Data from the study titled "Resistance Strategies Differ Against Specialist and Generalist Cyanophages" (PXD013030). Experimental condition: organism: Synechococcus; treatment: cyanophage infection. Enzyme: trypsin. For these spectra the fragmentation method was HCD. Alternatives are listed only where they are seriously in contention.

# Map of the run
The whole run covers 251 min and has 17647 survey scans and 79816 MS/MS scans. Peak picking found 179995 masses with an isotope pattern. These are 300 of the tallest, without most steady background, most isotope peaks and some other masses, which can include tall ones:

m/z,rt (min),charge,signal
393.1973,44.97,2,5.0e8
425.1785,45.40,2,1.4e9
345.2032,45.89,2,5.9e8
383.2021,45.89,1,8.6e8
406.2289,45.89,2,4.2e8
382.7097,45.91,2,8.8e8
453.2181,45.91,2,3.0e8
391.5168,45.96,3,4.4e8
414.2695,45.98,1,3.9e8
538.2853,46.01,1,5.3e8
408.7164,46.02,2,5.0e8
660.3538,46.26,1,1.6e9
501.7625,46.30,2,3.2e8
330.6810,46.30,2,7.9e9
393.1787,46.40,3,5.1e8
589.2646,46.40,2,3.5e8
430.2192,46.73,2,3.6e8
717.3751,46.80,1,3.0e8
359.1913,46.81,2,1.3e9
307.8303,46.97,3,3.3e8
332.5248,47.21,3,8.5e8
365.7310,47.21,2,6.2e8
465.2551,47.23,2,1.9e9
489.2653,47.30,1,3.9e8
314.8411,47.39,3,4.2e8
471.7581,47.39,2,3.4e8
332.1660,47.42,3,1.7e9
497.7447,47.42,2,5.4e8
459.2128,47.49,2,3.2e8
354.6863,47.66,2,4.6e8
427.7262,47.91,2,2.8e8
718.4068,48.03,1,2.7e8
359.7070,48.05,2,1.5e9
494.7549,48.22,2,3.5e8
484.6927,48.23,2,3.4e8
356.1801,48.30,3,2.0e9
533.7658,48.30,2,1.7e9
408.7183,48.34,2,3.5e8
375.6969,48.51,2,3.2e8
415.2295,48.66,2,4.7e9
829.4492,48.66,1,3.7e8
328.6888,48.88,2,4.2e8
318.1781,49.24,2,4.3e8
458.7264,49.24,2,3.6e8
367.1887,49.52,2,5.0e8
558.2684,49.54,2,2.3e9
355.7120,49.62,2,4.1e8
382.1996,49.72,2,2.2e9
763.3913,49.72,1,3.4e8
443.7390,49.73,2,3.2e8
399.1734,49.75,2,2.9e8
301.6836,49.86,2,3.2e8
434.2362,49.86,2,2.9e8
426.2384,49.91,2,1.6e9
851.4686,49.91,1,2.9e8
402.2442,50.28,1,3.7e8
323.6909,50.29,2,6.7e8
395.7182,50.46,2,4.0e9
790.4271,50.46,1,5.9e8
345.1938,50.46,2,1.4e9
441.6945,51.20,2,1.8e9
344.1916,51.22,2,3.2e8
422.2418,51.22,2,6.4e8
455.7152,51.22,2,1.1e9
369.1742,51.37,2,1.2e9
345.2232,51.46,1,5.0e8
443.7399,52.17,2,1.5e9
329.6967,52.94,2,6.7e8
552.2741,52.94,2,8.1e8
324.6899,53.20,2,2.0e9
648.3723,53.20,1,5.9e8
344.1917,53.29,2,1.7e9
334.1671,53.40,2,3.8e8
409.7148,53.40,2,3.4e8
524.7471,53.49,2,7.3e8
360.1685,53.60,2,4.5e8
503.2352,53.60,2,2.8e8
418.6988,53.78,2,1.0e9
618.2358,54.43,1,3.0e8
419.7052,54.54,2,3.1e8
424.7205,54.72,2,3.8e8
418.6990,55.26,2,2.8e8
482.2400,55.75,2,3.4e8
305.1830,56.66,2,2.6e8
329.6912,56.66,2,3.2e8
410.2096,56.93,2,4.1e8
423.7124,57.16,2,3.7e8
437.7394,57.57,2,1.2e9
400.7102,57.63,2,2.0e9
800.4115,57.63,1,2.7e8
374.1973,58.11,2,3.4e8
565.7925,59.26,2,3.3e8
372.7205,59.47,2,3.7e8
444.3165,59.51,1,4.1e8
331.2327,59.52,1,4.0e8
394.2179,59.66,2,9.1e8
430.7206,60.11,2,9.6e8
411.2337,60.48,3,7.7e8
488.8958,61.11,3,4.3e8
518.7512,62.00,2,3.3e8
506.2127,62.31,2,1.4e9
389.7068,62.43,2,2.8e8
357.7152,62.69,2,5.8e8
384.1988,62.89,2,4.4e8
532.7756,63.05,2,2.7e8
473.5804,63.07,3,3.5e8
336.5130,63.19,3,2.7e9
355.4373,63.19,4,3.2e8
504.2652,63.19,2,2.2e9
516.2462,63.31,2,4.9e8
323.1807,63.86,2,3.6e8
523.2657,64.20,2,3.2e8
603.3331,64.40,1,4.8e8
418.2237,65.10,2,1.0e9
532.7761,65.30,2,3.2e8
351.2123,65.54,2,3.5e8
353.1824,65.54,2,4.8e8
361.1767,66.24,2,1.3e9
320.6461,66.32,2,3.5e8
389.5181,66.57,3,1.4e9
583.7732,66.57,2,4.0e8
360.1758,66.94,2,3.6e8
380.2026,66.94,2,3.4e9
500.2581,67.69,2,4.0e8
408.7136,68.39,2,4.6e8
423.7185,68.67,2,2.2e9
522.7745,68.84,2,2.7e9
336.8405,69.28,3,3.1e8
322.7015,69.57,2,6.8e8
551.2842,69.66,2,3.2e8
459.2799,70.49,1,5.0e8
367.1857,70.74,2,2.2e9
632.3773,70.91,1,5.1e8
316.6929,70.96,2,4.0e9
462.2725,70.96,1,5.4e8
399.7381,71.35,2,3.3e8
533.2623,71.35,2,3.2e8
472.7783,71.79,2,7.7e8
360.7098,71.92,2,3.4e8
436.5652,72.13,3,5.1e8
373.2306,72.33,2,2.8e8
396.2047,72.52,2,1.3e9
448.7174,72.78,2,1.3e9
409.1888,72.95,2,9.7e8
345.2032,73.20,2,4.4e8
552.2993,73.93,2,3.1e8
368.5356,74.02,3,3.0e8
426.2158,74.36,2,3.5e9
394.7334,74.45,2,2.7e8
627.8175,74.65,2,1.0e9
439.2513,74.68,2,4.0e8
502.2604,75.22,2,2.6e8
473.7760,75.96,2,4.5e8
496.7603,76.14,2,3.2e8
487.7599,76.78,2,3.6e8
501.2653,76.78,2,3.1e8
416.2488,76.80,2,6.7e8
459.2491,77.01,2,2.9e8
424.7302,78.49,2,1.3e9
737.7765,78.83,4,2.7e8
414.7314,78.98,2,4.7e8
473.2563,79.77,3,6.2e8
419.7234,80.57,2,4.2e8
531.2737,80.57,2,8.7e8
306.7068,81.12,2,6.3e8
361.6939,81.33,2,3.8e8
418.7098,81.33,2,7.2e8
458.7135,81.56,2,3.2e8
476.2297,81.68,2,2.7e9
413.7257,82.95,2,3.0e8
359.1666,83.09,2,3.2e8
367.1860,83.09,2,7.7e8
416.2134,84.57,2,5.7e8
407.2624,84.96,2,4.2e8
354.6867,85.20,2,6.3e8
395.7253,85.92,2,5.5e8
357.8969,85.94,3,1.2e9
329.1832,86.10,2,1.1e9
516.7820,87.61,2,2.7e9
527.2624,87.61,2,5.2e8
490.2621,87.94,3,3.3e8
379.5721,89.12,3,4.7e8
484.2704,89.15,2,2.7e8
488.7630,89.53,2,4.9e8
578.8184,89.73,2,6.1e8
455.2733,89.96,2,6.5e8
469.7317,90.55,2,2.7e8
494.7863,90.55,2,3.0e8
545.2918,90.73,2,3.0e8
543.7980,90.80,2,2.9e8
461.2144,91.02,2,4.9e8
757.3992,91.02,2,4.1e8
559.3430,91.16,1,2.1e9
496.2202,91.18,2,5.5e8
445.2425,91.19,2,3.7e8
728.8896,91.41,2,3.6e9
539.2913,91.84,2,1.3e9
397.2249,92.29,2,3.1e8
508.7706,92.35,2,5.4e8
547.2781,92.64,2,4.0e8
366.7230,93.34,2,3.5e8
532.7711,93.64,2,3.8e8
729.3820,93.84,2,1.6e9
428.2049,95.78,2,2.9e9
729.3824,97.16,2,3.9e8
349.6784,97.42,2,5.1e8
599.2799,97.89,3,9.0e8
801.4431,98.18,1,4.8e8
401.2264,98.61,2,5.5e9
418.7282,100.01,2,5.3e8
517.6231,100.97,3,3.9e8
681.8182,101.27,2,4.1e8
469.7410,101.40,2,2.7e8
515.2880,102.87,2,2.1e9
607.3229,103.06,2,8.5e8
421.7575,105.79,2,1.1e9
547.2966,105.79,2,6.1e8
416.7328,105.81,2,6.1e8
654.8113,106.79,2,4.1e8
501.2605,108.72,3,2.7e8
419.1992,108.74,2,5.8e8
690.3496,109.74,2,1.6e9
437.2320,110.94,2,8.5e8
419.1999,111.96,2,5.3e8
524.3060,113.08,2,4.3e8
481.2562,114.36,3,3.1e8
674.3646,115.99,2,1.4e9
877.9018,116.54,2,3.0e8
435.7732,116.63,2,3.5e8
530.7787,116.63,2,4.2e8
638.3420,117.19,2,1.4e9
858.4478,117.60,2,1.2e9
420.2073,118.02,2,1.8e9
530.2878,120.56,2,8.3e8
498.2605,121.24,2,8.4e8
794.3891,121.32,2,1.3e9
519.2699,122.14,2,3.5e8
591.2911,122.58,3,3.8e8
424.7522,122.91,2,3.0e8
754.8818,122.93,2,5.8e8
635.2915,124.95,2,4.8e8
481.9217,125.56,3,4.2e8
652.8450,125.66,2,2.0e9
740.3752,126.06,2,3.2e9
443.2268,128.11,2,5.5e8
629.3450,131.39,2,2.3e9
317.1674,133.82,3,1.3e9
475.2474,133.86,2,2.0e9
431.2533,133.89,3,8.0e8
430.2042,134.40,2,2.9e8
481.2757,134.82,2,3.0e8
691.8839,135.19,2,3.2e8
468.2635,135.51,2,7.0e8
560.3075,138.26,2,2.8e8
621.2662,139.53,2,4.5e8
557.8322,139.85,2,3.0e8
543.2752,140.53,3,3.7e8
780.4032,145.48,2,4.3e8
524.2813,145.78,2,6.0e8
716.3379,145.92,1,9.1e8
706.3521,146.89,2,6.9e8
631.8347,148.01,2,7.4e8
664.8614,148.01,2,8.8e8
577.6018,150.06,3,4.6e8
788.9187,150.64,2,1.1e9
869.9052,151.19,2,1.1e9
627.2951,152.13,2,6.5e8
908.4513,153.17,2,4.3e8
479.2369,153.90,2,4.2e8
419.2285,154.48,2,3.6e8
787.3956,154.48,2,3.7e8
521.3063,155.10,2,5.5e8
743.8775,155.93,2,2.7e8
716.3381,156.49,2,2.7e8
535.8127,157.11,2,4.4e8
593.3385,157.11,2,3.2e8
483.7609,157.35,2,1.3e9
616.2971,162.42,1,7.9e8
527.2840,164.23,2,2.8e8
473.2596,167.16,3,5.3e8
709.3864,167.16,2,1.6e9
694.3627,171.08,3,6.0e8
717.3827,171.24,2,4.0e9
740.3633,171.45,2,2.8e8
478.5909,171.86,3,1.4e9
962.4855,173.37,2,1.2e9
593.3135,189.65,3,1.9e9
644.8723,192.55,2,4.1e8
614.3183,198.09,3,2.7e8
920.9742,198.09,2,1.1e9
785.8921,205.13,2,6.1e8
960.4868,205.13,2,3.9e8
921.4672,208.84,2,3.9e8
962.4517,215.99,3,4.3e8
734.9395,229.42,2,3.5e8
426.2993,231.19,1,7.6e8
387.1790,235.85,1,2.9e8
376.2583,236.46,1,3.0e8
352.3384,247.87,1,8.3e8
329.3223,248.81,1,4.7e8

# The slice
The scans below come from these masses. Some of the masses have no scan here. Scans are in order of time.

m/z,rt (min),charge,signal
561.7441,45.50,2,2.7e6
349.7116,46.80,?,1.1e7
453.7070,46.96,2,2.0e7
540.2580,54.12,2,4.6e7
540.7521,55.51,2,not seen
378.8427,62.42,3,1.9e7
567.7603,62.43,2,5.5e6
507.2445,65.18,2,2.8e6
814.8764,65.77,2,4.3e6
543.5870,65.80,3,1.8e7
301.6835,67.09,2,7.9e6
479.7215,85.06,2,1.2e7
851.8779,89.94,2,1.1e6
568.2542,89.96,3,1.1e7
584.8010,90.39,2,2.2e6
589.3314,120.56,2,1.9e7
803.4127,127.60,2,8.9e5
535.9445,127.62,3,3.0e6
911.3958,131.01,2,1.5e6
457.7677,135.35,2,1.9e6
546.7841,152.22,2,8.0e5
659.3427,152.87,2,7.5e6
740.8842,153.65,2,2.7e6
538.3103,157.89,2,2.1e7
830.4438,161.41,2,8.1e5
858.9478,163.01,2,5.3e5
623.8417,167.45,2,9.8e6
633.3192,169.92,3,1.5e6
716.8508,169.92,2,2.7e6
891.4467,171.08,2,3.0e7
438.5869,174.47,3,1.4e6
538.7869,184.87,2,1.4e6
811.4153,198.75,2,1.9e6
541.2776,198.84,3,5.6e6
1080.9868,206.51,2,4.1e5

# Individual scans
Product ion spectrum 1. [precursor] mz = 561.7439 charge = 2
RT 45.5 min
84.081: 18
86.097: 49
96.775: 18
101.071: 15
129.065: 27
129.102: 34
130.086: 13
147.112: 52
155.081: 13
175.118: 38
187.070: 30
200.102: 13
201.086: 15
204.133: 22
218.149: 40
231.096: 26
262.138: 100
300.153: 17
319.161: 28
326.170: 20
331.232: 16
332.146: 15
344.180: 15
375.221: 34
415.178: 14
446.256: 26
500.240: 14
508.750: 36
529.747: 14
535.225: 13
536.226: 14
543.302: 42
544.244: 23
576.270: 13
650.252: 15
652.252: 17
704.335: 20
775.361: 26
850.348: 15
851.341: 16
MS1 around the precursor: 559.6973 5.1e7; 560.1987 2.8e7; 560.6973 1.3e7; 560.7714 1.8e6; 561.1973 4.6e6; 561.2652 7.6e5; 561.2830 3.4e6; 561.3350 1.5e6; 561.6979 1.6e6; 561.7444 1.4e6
Putative IDs:
- AEM[+15.9949]AQQEGSR (highly likely, 90%)
Peak labels: 175.118 = y1, 576.270 = y5, 704.335 = y6, 775.361 = y7, 201.086 = b2, 529.747 = precursor-CH4SO(2+), 101.071 = imm. Q

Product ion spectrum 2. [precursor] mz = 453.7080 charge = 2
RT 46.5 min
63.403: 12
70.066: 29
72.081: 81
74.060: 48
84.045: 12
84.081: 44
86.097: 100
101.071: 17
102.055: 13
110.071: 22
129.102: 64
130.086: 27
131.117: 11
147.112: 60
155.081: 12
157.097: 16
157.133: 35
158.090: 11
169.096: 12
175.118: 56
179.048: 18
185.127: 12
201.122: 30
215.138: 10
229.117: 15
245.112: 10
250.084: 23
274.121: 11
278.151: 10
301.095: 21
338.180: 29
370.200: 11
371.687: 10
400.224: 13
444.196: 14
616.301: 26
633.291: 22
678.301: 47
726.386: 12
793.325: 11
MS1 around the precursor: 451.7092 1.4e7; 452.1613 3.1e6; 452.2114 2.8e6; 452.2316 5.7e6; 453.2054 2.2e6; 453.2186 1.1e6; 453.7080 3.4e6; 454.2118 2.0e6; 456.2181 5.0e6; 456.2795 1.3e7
Putative IDs:
- LC[+57.0215]EQNSR (less likely, 25%)
Peak labels: 175.118 = y1, 633.291 = y5, 793.325 = y6, 274.121 = b2, 158.090 = y1-NH3, 84.045 = imm. E-H2O, 86.097 = imm. L/I, 101.071 = imm. Q, 102.055 = imm. E

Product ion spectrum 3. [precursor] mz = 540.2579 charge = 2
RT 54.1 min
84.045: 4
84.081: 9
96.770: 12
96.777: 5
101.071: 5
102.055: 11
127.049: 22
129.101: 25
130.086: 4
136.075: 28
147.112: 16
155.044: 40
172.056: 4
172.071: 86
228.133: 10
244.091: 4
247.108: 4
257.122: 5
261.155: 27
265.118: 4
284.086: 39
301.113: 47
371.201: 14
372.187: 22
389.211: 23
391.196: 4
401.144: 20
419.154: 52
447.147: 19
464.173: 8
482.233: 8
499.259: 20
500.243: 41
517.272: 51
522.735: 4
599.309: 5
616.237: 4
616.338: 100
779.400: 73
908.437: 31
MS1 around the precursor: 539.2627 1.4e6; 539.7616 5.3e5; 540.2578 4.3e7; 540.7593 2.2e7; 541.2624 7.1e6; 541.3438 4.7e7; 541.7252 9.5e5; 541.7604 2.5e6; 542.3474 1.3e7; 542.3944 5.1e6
Putative IDs:
- GNEYVQQNK (almost certain, 99%)
Peak labels: 147.112 = y1, 261.155 = y2, 389.211 = y3, 517.272 = y4, 616.338 = y5, 779.400 = y6, 908.437 = y7, 172.071 = b2, 301.113 = b3, 464.173 = b4, 129.101 = y1-H2O, 130.086 = y1-NH3, 371.201 = y3-H2O, 372.187 = y3-NH3, 499.259 = y4-H2O, 500.243 = y4-NH3, 599.309 = y5-NH3, 155.044 = b2-NH3, 284.086 = b3-NH3, 447.147 = b4-NH3, 228.133 = internal-VQ, 244.091 = internal-NE, 257.122 = internal-QQ, 391.196 = internal-YVQ, 84.045 = imm. E-H2O, 84.081 = imm. K-NH3, 101.071 = imm. Q, 102.055 = imm. E, 136.075 = imm. Y

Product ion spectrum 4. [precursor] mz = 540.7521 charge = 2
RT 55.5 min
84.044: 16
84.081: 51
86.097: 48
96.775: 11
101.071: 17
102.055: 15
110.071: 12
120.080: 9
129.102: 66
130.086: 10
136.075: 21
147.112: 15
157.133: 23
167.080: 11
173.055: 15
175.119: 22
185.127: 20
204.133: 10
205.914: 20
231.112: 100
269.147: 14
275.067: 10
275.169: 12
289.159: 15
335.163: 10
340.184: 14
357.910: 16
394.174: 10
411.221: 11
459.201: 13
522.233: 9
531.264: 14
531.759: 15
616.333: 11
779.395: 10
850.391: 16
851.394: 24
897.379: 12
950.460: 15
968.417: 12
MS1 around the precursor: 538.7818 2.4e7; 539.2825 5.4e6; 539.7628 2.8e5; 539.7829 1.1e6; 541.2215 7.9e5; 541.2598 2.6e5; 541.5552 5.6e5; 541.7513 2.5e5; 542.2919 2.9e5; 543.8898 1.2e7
Compared with scan 3, this peptide measures about 0.99 Da heavier. Recurring here: scan 3's y1, y5 and y6. Shifted by that mass: scan 3's b2 to 173.055.
Putative IDs:
- GN[+0.9840]EYVQQNK (more likely than not, 75%)
Peak labels: 147.112 = y1, 616.333 = y5, 779.395 = y6, 173.055 = b2, 129.102 = y1-H2O, 130.086 = y1-NH3, 84.044 = imm. E-H2O, 84.081 = imm. K-NH3, 101.071 = imm. Q, 102.055 = imm. E, 136.075 = imm. Y

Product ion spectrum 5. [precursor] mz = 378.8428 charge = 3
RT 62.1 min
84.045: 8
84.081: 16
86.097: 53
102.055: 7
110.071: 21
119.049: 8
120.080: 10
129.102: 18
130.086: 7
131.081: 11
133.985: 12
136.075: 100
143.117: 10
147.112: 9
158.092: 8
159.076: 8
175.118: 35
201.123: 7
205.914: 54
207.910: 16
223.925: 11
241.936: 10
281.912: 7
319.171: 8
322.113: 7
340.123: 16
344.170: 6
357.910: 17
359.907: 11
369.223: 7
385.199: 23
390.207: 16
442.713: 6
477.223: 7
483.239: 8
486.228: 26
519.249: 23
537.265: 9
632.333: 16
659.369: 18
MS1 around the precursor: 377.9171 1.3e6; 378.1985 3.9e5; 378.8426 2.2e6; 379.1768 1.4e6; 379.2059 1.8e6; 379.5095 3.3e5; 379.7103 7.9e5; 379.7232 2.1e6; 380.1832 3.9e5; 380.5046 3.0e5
Putative IDs:
- YSDHIEAGSR (almost certain, 99%)
Peak labels: 175.118 = y1, 319.171 = y3, 390.207 = y4, 519.249 = y5, 632.333 = y6, 385.199 = y7(2+), 442.713 = y8(2+), 486.228 = y9(2+), 158.092 = y1-NH3, 477.223 = y9-H2O(2+), 322.113 = internal-SDH-H2O, 340.123 = internal-SDH, 84.045 = imm. E-H2O, 86.097 = imm. L/I, 102.055 = imm. E, 110.071 = imm. H, 136.075 = imm. Y

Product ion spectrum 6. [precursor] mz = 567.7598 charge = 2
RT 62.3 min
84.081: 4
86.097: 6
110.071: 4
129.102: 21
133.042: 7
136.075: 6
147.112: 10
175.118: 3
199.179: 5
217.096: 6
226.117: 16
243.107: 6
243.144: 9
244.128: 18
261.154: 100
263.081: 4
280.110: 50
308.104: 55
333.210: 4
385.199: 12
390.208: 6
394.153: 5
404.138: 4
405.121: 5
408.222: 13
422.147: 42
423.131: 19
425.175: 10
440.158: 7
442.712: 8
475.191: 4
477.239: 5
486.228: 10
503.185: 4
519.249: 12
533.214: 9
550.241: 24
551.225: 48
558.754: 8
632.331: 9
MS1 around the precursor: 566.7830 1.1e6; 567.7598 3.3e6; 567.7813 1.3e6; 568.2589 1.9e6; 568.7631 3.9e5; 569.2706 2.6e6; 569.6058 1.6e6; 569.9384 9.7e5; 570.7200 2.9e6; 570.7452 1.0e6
Same neutral mass as scan 5, at another charge and at about the same time. Recurring here: scan 5's y1, y4, y5, y6, y7(2+), y8(2+) and y9(2+).
Putative IDs:
- YSDHIEAGSR (highly likely, 90%)
Peak labels: 175.118 = y1, 390.208 = y4, 519.249 = y5, 632.331 = y6, 385.199 = y7(2+), 442.712 = y8(2+), 486.228 = y9(2+), 503.185 = b4, 475.191 = a4, 558.754 = precursor-H2O(2+), 86.097 = imm. L/I, 110.071 = imm. H, 136.075 = imm. Y

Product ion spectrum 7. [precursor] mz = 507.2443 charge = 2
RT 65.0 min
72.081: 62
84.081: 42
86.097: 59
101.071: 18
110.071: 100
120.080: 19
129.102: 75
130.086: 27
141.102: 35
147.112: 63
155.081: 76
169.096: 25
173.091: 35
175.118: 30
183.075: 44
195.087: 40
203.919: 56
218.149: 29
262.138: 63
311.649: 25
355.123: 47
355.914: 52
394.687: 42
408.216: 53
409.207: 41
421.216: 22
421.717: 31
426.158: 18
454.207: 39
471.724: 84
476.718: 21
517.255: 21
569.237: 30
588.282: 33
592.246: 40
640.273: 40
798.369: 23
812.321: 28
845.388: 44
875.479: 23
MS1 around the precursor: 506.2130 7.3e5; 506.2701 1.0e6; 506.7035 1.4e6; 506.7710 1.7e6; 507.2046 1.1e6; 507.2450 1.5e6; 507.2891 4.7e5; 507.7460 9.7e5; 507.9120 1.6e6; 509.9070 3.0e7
Putative IDs:
- APGPVGEAC[+57.0215]R (highly likely, 95%)
Peak labels: 175.118 = y1, 592.246 = y5, 394.687 = y7(2+), 845.388 = y8, 471.724 = y9(2+), 169.096 = b2, 141.102 = a2, 72.081 = imm. V

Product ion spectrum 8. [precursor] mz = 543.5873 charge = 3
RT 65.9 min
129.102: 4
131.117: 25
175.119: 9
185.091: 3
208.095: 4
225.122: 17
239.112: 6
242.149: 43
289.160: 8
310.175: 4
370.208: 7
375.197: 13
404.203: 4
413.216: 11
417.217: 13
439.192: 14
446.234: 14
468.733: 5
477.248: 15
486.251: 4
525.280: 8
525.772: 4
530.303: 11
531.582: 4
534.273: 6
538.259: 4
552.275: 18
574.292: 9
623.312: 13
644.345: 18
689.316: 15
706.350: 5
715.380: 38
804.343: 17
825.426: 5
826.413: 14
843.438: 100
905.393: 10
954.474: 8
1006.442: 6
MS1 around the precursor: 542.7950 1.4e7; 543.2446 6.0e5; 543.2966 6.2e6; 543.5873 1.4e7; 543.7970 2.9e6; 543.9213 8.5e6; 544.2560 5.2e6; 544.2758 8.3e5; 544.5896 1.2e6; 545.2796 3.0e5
Putative IDs:
- HTEAIATTDDQAAER (almost certain, 99%)
Peak labels: 175.119 = y1, 375.197 = y3, 446.234 = y4, 574.292 = y5, 689.316 = y6, 804.343 = y7, 905.393 = y8, 1006.442 = y9, 239.112 = b2, 439.192 = b4, 552.275 = b5, 623.312 = b6, 706.350 = b7-H2O, 404.203 = b8-H2O(2+)
Looks chimeric with: LQQANLQNR (2+, m/z 542.79): 242.149 = b2, 289.160 = y2, 370.208 = b3, 417.217 = y3, 530.303 = y4, 644.345 = y5, 715.380 = y6, 843.438 = y7

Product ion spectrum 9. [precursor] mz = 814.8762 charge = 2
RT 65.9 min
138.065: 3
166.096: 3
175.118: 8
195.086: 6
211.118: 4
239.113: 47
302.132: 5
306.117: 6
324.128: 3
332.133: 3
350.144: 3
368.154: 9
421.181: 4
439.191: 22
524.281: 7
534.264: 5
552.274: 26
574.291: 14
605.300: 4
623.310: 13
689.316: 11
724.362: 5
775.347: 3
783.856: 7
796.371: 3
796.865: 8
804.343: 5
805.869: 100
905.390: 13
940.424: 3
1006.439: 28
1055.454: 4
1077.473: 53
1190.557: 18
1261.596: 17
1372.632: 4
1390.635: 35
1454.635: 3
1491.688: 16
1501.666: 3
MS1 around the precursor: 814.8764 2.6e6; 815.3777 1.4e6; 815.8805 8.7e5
Same neutral mass as scan 8, in a different charge state and at about the same time. Shared peaks include scan 8's b5, b6, y1, y5, y6, y7, y8 and y9.
Putative IDs:
- HTEAIATTDDQAAER (almost certain, 99%)
Peak labels: 175.118 = y1, 574.291 = y5, 689.316 = y6, 804.343 = y7, 905.390 = y8, 1006.439 = y9, 1077.473 = y10, 1190.557 = y11, 1261.596 = y12, 1390.635 = y13, 1491.688 = y14, 239.113 = b2, 368.154 = b3, 439.191 = b4, 552.274 = b5, 623.310 = b6, 724.362 = b7, 940.424 = b9, 1055.454 = b10, 1454.635 = b14, 1372.632 = y13-H2O, 350.144 = b3-H2O, 421.181 = b4-H2O, 534.264 = b5-H2O, 605.300 = b6-H2O, 211.118 = a2, 524.281 = a5, 805.869 = precursor-H2O(2+), 302.132 = internal-TEA

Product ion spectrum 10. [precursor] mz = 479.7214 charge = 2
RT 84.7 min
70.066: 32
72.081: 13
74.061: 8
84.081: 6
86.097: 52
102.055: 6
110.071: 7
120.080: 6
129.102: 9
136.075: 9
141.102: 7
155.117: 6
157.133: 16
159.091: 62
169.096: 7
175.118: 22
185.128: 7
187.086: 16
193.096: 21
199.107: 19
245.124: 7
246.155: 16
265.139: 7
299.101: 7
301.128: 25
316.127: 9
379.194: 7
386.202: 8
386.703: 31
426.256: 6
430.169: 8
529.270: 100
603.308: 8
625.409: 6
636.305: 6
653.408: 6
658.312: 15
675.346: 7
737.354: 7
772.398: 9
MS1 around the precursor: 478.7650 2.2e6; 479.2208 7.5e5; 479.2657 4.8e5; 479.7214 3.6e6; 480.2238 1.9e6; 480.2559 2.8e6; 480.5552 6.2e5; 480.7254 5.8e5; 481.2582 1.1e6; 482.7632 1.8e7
Putative IDs:
- GGWEPGEAR (almost certain, 98%)
Peak labels: 175.118 = y1, 246.155 = y2, 529.270 = y5, 265.139 = y5(2+), 658.312 = y6, 301.128 = b3, 430.169 = b4, 316.127 = internal-WE, 70.066 = imm. P, 102.055 = imm. E, 159.091 = imm. W

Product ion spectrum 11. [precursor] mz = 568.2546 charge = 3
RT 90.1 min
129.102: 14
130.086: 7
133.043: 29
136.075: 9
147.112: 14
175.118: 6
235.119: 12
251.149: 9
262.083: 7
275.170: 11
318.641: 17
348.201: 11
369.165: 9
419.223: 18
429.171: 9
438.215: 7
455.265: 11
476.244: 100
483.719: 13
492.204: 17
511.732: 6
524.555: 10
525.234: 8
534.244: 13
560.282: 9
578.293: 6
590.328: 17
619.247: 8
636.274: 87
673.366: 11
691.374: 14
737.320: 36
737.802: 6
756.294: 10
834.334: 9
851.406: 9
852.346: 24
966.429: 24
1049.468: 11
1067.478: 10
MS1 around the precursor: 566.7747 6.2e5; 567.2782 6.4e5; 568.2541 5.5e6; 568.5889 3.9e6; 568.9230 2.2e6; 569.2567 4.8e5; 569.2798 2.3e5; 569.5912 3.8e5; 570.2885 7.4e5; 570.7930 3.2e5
Putative IDs:
- IPHLETC[+57.0215]DTC[+57.0215]GGSGAK (almost certain, 99%)
Peak labels: 147.112 = y1, 275.170 = y3, 419.223 = y5, 476.244 = y6, 636.274 = y7, 318.641 = y7(2+), 737.320 = y8, 369.165 = y8(2+), 852.346 = y9, 348.201 = b3, 590.328 = b5, 691.374 = b6, 851.406 = b7, 966.429 = b8, 483.719 = b8(2+), 1067.478 = b9, 534.244 = b9(2+), 129.102 = y1-H2O, 130.086 = y1-NH3, 619.247 = y7-NH3, 834.334 = y9-H2O, 737.802 = y14-H2O(2+), 673.366 = b6-H2O, 1049.468 = b9-H2O, 525.234 = b9-H2O(2+), 235.119 = internal-PH, 251.149 = internal-HL, 262.083 = internal-TC[+57.0215], 578.293 = internal-PHLET, 133.043 = imm. C(cam)

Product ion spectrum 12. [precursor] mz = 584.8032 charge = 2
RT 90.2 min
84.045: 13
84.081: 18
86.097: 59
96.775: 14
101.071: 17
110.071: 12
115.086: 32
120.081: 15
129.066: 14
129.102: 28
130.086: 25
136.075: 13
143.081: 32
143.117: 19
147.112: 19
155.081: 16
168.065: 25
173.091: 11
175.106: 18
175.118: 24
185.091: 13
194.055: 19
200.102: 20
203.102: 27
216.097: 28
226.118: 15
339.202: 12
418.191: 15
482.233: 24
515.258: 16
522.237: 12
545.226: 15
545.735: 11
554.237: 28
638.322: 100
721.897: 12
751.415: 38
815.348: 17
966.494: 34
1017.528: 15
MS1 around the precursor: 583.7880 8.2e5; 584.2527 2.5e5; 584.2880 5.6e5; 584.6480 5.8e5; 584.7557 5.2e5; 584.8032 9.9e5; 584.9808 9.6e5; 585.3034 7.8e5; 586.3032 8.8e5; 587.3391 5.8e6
Putative IDs:
- TTSQIGVYSGR (almost certain, 99%)
Peak labels: 175.118 = y1, 482.233 = y4, 638.322 = y6, 966.494 = y9, 203.102 = b2, 418.191 = b4, 185.091 = b2-H2O, 175.106 = a2, 216.097 = internal-SQ, 84.045 = imm. Q-NH3, 86.097 = imm. L/I, 101.071 = imm. Q, 136.075 = imm. Y

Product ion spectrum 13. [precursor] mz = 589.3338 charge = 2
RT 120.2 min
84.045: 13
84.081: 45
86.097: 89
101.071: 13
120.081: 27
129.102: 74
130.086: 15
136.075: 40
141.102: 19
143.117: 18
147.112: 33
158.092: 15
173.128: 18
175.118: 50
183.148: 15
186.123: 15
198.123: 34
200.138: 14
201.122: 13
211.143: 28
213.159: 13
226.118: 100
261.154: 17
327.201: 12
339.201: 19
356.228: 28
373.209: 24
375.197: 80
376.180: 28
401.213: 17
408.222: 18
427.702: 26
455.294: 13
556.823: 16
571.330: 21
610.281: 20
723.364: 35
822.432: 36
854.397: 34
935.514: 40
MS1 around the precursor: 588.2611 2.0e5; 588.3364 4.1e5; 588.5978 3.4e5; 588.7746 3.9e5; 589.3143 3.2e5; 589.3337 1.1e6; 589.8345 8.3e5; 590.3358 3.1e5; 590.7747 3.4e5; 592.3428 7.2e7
Putative IDs:
- [+57.0215]-GKLVLSDFNK (about even, 40%)
- GK[+57.0215]LVLSDFNK (less likely, 35%)
Peak labels for the leading candidate: 147.112 = y1, 261.154 = y2, 408.222 = y3, 610.281 = y5, 723.364 = y6, 822.432 = y7, 935.514 = y8, 356.228 = b3, 455.294 = b4, 129.102 = y1-H2O, 130.086 = y1-NH3, 226.118 = b2-NH3, 339.201 = b3-NH3, 173.128 = internal-LS-CO, 201.122 = internal-LS, 213.159 = internal-LV, 84.081 = imm. K-NH3, 86.097 = imm. L/I, 120.081 = imm. F

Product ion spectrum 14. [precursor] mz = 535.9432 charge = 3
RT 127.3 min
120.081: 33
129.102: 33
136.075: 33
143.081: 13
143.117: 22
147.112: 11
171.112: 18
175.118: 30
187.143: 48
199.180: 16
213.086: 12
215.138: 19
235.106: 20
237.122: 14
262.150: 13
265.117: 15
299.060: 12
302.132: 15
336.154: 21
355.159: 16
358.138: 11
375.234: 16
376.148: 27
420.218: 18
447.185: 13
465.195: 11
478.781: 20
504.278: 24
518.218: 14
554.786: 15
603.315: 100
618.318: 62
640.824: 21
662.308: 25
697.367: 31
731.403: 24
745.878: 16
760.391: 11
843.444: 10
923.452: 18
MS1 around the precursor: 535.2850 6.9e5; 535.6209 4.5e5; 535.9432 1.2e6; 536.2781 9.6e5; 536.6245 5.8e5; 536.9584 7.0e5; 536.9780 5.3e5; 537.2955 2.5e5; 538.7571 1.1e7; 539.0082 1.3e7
Putative IDs:
- FKEVDQQLNELSR (almost certain, 99%)
Peak labels: 175.118 = y1, 262.150 = y2, 375.234 = y3, 618.318 = y5, 731.403 = y6, 504.278 = b4, 120.081 = imm. F

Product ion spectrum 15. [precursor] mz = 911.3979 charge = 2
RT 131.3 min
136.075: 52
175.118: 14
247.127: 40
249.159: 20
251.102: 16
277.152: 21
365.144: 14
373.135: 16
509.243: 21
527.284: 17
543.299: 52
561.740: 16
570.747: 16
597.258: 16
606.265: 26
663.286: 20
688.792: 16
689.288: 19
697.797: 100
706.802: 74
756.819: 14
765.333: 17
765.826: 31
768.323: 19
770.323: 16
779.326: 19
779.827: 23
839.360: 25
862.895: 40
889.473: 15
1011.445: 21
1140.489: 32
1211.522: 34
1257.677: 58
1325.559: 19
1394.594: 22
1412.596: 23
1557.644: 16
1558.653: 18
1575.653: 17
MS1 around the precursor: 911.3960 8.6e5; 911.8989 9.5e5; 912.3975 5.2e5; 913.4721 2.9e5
Putative IDs:
- SNHGLSGDAATEANSYID (almost certain, 99%)
Peak labels: 247.127 = y2, 509.243 = b5, 768.323 = b8, 839.360 = b9, 1011.445 = b11, 1140.489 = b12, 570.747 = b12(2+), 1211.522 = b13, 606.265 = b13(2+), 1325.559 = b14, 663.286 = b14(2+), 1412.596 = b15, 706.802 = b15(2+), 1575.653 = b16, 561.740 = b12-H2O(2+), 597.258 = b13-H2O(2+), 1394.594 = b15-H2O, 697.797 = b15-H2O(2+), 1557.644 = b16-H2O, 779.326 = b16-H2O(2+), 779.827 = b16-NH3(2+), 249.159 = internal-YI-CO, 251.102 = internal-SY, 277.152 = internal-YI, 365.144 = internal-NSY, 136.075 = imm. Y, 1558.653 = b16-H2O 13C

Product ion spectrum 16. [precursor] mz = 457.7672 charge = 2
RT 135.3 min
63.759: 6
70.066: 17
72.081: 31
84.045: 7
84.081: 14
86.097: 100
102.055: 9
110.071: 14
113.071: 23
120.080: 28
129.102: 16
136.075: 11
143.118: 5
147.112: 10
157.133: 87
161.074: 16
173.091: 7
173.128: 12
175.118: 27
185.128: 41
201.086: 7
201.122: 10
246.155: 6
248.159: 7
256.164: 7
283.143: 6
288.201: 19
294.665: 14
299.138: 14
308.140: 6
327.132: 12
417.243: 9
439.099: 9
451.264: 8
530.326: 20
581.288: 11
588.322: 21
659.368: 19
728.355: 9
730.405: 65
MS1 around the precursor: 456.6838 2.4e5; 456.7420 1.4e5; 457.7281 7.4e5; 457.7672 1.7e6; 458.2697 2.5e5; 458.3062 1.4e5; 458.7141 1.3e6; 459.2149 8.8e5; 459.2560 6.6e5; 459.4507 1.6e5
Putative IDs:
- ALAELEIR (almost certain, 99%)
Peak labels: 175.118 = y1, 288.201 = y2, 417.243 = y3, 530.326 = y4, 659.368 = y5, 730.405 = y6, 185.128 = b2, 256.164 = b3, 157.133 = a2, 173.091 = internal-AE-CO, 201.086 = internal-AE, 84.045 = imm. E-H2O, 86.097 = imm. L/I, 102.055 = imm. E

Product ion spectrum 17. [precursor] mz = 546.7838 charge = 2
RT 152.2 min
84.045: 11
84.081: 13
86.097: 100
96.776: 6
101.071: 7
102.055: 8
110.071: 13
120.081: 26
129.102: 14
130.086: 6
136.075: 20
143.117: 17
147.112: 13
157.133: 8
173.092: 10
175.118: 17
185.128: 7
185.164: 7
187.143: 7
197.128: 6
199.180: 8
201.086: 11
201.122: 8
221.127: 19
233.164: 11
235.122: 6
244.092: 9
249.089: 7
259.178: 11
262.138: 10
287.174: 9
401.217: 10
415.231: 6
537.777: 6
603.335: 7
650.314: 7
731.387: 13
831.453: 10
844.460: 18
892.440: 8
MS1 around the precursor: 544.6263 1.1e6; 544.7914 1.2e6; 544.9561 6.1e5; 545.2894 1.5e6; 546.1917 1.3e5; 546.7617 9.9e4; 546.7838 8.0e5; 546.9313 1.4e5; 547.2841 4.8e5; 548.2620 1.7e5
Putative IDs:
- M[+15.9949]TLQDLIDK (almost certain, 99%)
Peak labels: 147.112 = y1, 262.138 = y2, 603.335 = y5, 731.387 = y6, 249.089 = b2, 129.102 = y1-H2O, 130.086 = y1-NH3, 537.777 = precursor-H2O(2+), 84.045 = imm. Q-NH3, 84.081 = imm. K-NH3, 86.097 = imm. L/I, 101.071 = imm. Q

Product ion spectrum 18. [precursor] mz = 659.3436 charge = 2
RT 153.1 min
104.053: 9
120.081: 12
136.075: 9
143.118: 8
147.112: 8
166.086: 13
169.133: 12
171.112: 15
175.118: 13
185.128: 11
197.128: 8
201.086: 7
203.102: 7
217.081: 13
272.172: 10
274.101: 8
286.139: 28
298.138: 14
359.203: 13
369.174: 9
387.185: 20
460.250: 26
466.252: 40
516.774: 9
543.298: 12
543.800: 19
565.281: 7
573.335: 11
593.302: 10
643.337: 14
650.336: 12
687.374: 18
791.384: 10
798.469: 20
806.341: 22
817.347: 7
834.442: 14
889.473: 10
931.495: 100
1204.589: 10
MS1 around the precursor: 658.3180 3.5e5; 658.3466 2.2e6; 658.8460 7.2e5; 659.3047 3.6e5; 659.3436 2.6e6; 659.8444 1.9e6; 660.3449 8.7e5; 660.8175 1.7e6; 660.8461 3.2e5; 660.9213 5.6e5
Putative IDs:
- LGDTPFNITSPR (almost certain, 99%)
Peak labels: 175.118 = y1, 272.172 = y2, 359.203 = y3, 460.250 = y4, 573.335 = y5, 687.374 = y6, 834.442 = y7, 931.495 = y8, 466.252 = y8(2+), 516.774 = y9(2+), 1204.589 = y11, 171.112 = b2, 286.139 = b3, 387.185 = b4, 565.281 = y10-H2O(2+), 369.174 = b4-H2O, 143.118 = a2, 650.336 = precursor-H2O(2+), 217.081 = internal-DT, 274.101 = internal-GDT, 120.081 = imm. F

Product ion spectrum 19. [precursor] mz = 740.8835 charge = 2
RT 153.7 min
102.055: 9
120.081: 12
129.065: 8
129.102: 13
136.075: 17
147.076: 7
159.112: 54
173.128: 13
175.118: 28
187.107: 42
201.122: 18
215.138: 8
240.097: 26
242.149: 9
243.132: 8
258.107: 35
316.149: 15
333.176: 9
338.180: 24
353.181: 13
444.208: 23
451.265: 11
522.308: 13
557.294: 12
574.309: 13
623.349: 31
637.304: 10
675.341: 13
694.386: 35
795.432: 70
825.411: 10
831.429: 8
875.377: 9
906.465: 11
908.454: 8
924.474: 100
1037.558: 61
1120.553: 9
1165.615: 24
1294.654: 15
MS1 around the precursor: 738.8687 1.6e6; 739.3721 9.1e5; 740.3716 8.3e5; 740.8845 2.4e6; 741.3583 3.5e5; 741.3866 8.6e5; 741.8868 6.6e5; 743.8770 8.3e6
Putative IDs:
- SVEQLETATAIYR (almost certain, 99%)
Peak labels: 175.118 = y1, 338.180 = y2, 451.265 = y3, 623.349 = y5, 694.386 = y6, 795.432 = y7, 924.474 = y8, 1037.558 = y9, 1165.615 = y10, 1294.654 = y11, 187.107 = b2, 316.149 = b3, 444.208 = b4, 557.294 = b5, 906.465 = y8-H2O, 574.309 = y10-H2O(2+), 159.112 = a2, 215.138 = internal-LE-CO, 240.097 = internal-EQ-H2O, 242.149 = internal-QL, 243.132 = internal-LE, 258.107 = internal-EQ, 102.055 = imm. E, 136.075 = imm. Y

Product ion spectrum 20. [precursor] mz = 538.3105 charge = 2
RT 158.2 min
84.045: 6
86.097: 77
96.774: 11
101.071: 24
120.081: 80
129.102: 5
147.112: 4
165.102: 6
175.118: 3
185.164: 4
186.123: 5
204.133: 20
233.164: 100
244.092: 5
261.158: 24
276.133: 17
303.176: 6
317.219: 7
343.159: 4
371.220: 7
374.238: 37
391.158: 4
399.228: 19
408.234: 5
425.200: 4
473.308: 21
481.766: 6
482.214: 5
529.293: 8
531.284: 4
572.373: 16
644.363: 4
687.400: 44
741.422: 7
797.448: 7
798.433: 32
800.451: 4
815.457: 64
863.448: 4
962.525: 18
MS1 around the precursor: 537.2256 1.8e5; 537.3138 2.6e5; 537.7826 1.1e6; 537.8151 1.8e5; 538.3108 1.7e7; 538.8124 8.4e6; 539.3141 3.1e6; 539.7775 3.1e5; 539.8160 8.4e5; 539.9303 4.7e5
Putative IDs:
- ILFVVENNK (about even, 50%)
- IFLVVENNK (about even, 40%)
Peak labels for the leading candidate: 147.112 = y1, 261.158 = y2, 962.525 = y8, 481.766 = y8(2+), 374.238 = b3, 473.308 = b4, 572.373 = b5, 815.457 = b7, 129.102 = y1-H2O, 797.448 = b7-H2O, 798.433 = b7-NH3, 529.293 = precursor-H2O(2+), 244.092 = internal-EN, 343.159 = internal-VEN, 84.045 = imm. E-H2O, 86.097 = imm. L/I, 120.081 = imm. F

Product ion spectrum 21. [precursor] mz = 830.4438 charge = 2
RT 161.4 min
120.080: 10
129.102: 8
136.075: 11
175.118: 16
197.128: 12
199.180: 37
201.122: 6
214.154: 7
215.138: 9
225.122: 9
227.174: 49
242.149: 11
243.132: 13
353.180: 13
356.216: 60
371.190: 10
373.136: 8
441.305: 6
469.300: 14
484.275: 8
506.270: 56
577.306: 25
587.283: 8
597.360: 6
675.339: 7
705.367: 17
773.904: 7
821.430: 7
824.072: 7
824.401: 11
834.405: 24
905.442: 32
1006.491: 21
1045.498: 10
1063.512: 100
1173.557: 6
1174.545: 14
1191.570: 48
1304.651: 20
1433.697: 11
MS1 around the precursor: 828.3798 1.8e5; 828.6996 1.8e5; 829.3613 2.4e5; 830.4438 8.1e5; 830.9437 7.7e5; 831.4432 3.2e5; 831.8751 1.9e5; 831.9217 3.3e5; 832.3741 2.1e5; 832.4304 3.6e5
Putative IDs:
- LLELQGTAEQAPFSR (highly likely, 90%)
Peak labels: 175.118 = y1, 506.270 = y4, 577.306 = y5, 705.367 = y6, 834.405 = y7, 905.442 = y8, 1006.491 = y9, 1063.512 = y10, 1191.570 = y11, 1304.651 = y12, 1433.697 = y13, 227.174 = b2, 356.216 = b3, 469.300 = b4, 597.360 = b5, 1045.498 = y10-H2O, 1173.557 = y11-H2O, 1174.545 = y11-NH3, 587.283 = y11-H2O(2+), 199.180 = a2, 441.305 = a4, 821.430 = precursor-H2O(2+), 214.154 = internal-LQ-CO, 215.138 = internal-LE-CO, 225.122 = internal-LE-H2O, 242.149 = internal-LQ, 243.132 = internal-LE, 353.180 = internal-ELQ-H2O, 371.190 = internal-ELQ, 484.275 = internal-LELQ, 120.080 = imm. F

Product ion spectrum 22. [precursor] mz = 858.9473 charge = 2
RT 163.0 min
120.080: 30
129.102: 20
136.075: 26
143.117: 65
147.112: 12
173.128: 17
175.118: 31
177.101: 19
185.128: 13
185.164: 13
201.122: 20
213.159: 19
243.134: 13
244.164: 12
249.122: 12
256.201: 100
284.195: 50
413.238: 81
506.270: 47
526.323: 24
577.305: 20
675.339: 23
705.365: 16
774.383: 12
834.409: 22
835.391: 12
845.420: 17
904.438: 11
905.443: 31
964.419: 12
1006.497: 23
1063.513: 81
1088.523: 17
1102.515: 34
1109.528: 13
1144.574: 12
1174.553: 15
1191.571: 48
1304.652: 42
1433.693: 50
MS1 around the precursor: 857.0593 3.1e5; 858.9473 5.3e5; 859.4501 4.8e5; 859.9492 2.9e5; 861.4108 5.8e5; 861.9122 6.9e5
Compared with scan 21, the neutral mass is about 57.01 Da heavier. The peaks in common include scan 21's y6, y7, y8, y9, y10, y11, y12 and y13.
Putative IDs:
- [+57.0215]-LLELQGTAEQAPFSR (more likely than not, 65%)
Peak labels: 175.118 = y1, 506.270 = y4, 577.305 = y5, 705.365 = y6, 834.409 = y7, 905.443 = y8, 1006.497 = y9, 1063.513 = y10, 1191.571 = y11, 1304.652 = y12, 1433.693 = y13, 284.195 = b2, 413.238 = b3, 526.323 = b4, 1174.553 = y11-NH3, 143.117 = a1, 256.201 = a2, 243.134 = internal-LE, 120.080 = imm. F

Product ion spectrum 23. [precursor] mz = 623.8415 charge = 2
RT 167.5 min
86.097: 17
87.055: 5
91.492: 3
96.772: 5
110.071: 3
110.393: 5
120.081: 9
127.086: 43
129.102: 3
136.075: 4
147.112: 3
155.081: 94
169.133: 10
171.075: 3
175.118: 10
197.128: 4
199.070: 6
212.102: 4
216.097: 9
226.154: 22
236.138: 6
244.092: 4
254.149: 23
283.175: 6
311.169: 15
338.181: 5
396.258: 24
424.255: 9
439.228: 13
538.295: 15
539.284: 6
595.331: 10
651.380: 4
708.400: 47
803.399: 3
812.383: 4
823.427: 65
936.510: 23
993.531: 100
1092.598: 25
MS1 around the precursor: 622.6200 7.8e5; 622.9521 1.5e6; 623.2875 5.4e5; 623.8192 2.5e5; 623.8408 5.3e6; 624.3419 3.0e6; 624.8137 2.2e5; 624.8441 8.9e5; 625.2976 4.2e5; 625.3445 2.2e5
Putative IDs:
- GPVGLDGLVTYR (almost certain, 99%)
Peak labels: 175.118 = y1, 338.181 = y2, 439.228 = y3, 538.295 = y4, 651.380 = y5, 708.400 = y6, 823.427 = y7, 936.510 = y8, 993.531 = y9, 1092.598 = y10, 595.331 = y11(2+), 155.081 = b2, 254.149 = b3, 311.169 = b4, 424.255 = b5, 539.284 = b6, 236.138 = b3-H2O, 127.086 = a2, 226.154 = a3, 283.175 = a4, 396.258 = a5, 169.133 = internal-PV-CO, 197.128 = internal-PV, 86.097 = imm. L/I, 136.075 = imm. Y

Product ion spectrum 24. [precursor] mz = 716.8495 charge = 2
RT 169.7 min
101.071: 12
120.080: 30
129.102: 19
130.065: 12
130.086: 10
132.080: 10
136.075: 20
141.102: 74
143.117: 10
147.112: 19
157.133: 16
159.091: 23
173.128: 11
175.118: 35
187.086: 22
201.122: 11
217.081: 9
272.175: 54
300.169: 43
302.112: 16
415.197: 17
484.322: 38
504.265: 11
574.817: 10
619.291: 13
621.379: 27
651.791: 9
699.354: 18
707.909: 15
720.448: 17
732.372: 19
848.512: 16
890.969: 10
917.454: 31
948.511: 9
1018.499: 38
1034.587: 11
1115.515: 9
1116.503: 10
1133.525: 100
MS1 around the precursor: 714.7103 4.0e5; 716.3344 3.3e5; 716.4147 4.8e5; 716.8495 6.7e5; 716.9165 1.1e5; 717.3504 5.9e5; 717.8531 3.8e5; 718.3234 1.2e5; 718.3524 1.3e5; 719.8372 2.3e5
Putative IDs:
- LWDTGQLDDLEK (almost certain, 99%)
Peak labels: 147.112 = y1, 504.265 = y4, 619.291 = y5, 732.372 = y6, 917.454 = y8, 1018.499 = y9, 1133.525 = y10, 300.169 = b2, 415.197 = b3, 129.102 = y1-H2O, 130.086 = y1-NH3, 1115.515 = y10-H2O, 1116.503 = y10-NH3, 651.791 = y11-NH3(2+), 272.175 = a2, 217.081 = internal-DT, 302.112 = internal-WD, 101.071 = imm. Q, 159.091 = imm. W

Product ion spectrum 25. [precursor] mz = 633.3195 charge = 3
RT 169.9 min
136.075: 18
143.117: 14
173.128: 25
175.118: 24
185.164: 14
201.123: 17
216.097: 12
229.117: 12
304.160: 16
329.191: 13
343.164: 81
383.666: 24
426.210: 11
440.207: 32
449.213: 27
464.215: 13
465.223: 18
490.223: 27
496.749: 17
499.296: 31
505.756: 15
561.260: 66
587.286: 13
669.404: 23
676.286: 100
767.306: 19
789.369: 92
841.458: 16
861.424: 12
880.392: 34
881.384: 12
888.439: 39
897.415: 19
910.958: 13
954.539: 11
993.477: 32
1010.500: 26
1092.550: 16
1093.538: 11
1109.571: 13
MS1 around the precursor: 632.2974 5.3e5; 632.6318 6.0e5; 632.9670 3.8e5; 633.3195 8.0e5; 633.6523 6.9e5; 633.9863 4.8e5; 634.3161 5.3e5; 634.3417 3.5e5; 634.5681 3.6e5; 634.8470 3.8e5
Putative IDs:
- QQGFHADLLVIDAGEER (almost certain, 99%)
Peak labels: 175.118 = y1, 304.160 = y2, 490.223 = y4, 561.260 = y5, 676.286 = y6, 789.369 = y7, 888.439 = y8, 897.415 = b8, 449.213 = b8(2+), 1010.500 = b9, 505.756 = b9(2+), 1109.571 = b10, 767.306 = b7-NH3, 383.666 = b7-H2O(2+), 880.392 = b8-NH3, 440.207 = b8-H2O(2+), 993.477 = b9-NH3, 496.749 = b9-H2O(2+), 1092.550 = b10-NH3, 201.123 = internal-DL-CO, 229.117 = internal-DL

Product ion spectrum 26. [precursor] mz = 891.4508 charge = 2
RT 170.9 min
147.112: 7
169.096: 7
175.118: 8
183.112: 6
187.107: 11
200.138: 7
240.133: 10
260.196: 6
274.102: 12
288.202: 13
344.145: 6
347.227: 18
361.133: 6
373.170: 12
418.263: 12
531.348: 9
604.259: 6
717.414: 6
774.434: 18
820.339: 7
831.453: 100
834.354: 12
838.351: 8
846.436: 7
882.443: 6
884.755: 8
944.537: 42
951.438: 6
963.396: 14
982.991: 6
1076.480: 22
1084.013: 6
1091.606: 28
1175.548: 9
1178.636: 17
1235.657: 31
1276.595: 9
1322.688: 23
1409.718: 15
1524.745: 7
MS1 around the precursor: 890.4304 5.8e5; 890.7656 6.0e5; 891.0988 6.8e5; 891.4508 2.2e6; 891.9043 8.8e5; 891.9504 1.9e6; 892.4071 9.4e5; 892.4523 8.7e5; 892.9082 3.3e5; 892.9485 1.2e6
Putative IDs:
- VSADSSGSFIGGGELASLK (almost certain, 99%)
Peak labels: 147.112 = y1, 260.196 = y2, 347.227 = y3, 418.263 = y4, 531.348 = y5, 717.414 = y7, 774.434 = y8, 831.453 = y9, 944.537 = y10, 1091.606 = y11, 1178.636 = y12, 1235.657 = y13, 1322.688 = y14, 1409.718 = y15, 1524.745 = y16, 187.107 = b2, 373.170 = b4, 604.259 = b7, 838.351 = b9, 951.438 = b10, 169.096 = b2-H2O, 240.133 = b3-H2O, 820.339 = b9-H2O, 882.443 = precursor-H2O(2+), 274.102 = internal-SAD, 361.133 = internal-SADS

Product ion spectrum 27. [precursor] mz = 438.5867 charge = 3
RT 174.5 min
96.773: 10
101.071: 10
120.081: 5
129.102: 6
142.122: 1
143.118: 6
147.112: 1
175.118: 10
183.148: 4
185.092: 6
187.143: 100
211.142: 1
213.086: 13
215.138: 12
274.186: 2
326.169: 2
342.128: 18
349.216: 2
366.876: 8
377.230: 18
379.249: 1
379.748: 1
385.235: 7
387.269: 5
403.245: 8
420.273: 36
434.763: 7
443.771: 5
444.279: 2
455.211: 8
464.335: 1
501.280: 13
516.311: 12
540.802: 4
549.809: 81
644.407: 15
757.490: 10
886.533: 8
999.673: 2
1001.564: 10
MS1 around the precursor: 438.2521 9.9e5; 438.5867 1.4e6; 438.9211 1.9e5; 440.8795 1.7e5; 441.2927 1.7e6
Putative IDs: unidentified

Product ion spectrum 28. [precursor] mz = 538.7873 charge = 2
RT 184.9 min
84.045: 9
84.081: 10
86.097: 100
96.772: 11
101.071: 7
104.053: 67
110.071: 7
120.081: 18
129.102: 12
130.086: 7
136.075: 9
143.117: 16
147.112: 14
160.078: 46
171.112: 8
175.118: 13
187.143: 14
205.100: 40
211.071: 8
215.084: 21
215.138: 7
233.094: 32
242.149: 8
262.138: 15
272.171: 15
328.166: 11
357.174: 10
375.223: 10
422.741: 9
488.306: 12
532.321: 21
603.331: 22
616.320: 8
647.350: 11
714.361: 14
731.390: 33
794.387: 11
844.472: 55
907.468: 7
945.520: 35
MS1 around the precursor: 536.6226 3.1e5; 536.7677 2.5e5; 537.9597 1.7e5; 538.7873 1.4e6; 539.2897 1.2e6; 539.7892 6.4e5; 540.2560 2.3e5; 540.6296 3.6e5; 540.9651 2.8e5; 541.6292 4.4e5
Compared with scan 17, the neutral mass is about 15.99 Da lighter. Shared peaks include scan 17's y1, y2, y5 and y6. Shifted by that mass: scan 17's b2 to 233.094.
Putative IDs:
- MTLQDLIDK (almost certain, 99%)
Peak labels: 147.112 = y1, 262.138 = y2, 375.223 = y3, 488.306 = y4, 603.331 = y5, 731.390 = y6, 844.472 = y7, 422.741 = y7(2+), 945.520 = y8, 233.094 = b2, 129.102 = y1-H2O, 130.086 = y1-NH3, 714.361 = y6-NH3, 215.084 = b2-H2O, 328.166 = b3-H2O, 205.100 = a2, 187.143 = internal-TL-CO, 215.138 = internal-TL, 242.149 = internal-LQ, 357.174 = internal-LQD, 84.045 = imm. Q-NH3, 84.081 = imm. K-NH3, 86.097 = imm. L/I, 101.071 = imm. Q, 104.053 = imm. M

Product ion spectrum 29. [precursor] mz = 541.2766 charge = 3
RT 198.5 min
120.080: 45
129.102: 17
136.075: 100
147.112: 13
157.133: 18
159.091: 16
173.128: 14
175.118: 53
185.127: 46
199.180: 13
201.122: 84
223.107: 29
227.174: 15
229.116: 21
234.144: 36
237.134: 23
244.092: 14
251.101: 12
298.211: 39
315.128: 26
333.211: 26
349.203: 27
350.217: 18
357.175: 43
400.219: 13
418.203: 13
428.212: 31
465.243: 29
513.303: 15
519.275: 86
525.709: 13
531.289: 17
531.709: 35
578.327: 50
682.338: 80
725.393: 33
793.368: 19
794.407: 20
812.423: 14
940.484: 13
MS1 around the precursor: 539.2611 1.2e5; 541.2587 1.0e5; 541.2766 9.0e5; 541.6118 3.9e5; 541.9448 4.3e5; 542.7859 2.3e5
Putative IDs:
- DLVHLFSQYGEVSK (almost certain, 99%)
Peak labels: 147.112 = y1, 234.144 = y2, 333.211 = y3, 519.275 = y5, 682.338 = y6, 229.116 = b2, 465.243 = b4, 578.327 = b5, 725.393 = b6, 812.423 = b7, 940.484 = b8, 129.102 = y1-H2O, 793.368 = y7-NH3, 794.407 = b7-H2O, 201.122 = a2, 237.134 = internal-VH, 350.217 = internal-LVH, 120.080 = imm. F, 136.075 = imm. Y

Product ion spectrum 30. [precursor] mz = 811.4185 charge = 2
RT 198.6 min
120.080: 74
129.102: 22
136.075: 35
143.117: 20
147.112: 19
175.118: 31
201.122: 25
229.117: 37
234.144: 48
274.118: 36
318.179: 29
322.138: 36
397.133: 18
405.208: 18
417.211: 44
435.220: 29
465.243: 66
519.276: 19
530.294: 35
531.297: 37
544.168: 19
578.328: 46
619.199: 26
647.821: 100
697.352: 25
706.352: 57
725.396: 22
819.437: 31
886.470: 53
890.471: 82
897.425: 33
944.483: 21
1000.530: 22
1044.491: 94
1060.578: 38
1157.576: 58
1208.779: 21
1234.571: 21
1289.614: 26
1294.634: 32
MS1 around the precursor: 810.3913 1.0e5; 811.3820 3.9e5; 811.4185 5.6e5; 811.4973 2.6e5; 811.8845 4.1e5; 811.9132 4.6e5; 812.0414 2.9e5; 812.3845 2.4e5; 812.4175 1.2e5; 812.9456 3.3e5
The same neutral mass as scan 29, at another charge and at about the same time. The peaks in common include scan 29's b2, b4, b5, b6, y1, y2 and y5.
Putative IDs:
- DLVHLFSQYGEVSK (almost certain, 99%)
Peak labels: 147.112 = y1, 234.144 = y2, 519.276 = y5, 897.425 = y8, 1044.491 = y9, 1157.576 = y10, 1294.634 = y11, 647.821 = y11(2+), 697.352 = y12(2+), 229.117 = b2, 465.243 = b4, 578.328 = b5, 725.396 = b6, 1289.614 = b11, 129.102 = y1-H2O, 201.122 = a2, 120.080 = imm. F, 136.075 = imm. Y

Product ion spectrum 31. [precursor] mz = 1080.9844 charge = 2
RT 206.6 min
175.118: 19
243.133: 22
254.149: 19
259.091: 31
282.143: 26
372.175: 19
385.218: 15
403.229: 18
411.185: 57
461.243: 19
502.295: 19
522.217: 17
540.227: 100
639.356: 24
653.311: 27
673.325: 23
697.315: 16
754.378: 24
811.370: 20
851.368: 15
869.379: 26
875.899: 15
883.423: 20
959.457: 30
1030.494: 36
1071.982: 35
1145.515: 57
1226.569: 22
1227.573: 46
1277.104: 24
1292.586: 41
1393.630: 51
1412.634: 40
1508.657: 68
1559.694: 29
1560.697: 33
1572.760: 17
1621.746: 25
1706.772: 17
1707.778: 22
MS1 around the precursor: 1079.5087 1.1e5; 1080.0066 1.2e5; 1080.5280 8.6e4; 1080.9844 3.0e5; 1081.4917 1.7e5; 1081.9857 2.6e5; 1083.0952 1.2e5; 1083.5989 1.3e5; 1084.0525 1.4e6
Putative IDs:
- [-17.0265]-QGLEELDTFDFEDHVQQK (almost certain, 99%)
Peak labels: 403.229 = y3, 502.295 = y4, 639.356 = y5, 754.378 = y6, 883.423 = y7, 1030.494 = y8, 1145.515 = y9, 1292.586 = y10, 1393.630 = y11, 697.315 = y11(2+), 1508.657 = y12, 1621.746 = y13, 811.370 = y13(2+), 875.899 = y14(2+), 282.143 = b3, 411.185 = b4, 540.227 = b5, 653.311 = b6, 869.379 = b8, 385.218 = y3-H2O, 522.217 = b5-H2O, 851.368 = b8-H2O, 254.149 = a3, 1071.982 = precursor-H2O(2+), 243.133 = internal-LE, 259.091 = internal-EE, 372.175 = internal-LEE

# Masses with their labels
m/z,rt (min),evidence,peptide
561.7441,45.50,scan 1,AEM[+15.9949]AQQEGSR
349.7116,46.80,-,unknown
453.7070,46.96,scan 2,LC[+57.0215]EQNSR (only a guess)
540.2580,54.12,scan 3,GNEYVQQNK
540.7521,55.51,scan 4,GN[+0.9840]EYVQQNK (uncertain)
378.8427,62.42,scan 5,YSDHIEAGSR
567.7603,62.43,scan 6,YSDHIEAGSR
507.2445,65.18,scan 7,APGPVGEAC[+57.0215]R
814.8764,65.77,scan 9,HTEAIATTDDQAAER
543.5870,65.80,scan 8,HTEAIATTDDQAAER
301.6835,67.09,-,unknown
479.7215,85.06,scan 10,GGWEPGEAR
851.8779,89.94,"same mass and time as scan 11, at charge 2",IPHLETC[+57.0215]DTC[+57.0215]GGSGAK
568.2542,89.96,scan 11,IPHLETC[+57.0215]DTC[+57.0215]GGSGAK
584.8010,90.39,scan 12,TTSQIGVYSGR
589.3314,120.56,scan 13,[+57.0215]-GKLVLSDFNK (only a guess)
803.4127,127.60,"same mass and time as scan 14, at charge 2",FKEVDQQLNELSR
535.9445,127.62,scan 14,FKEVDQQLNELSR
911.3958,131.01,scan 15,SNHGLSGDAATEANSYID
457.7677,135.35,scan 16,ALAELEIR
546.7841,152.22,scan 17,M[+15.9949]TLQDLIDK
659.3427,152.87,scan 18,LGDTPFNITSPR
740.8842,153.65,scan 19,SVEQLETATAIYR
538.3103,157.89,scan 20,ILFVVENNK (uncertain)
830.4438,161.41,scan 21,LLELQGTAEQAPFSR
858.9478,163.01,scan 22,[+57.0215]-LLELQGTAEQAPFSR (uncertain)
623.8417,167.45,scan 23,GPVGLDGLVTYR
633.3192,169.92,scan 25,QQGFHADLLVIDAGEER
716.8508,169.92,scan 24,LWDTGQLDDLEK
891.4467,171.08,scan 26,VSADSSGSFIGGGELASLK
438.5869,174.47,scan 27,unknown
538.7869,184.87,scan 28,MTLQDLIDK
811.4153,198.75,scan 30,DLVHLFSQYGEVSK
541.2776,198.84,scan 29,DLVHLFSQYGEVSK
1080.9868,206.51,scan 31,[-17.0265]-QGLEELDTFDFEDHVQQK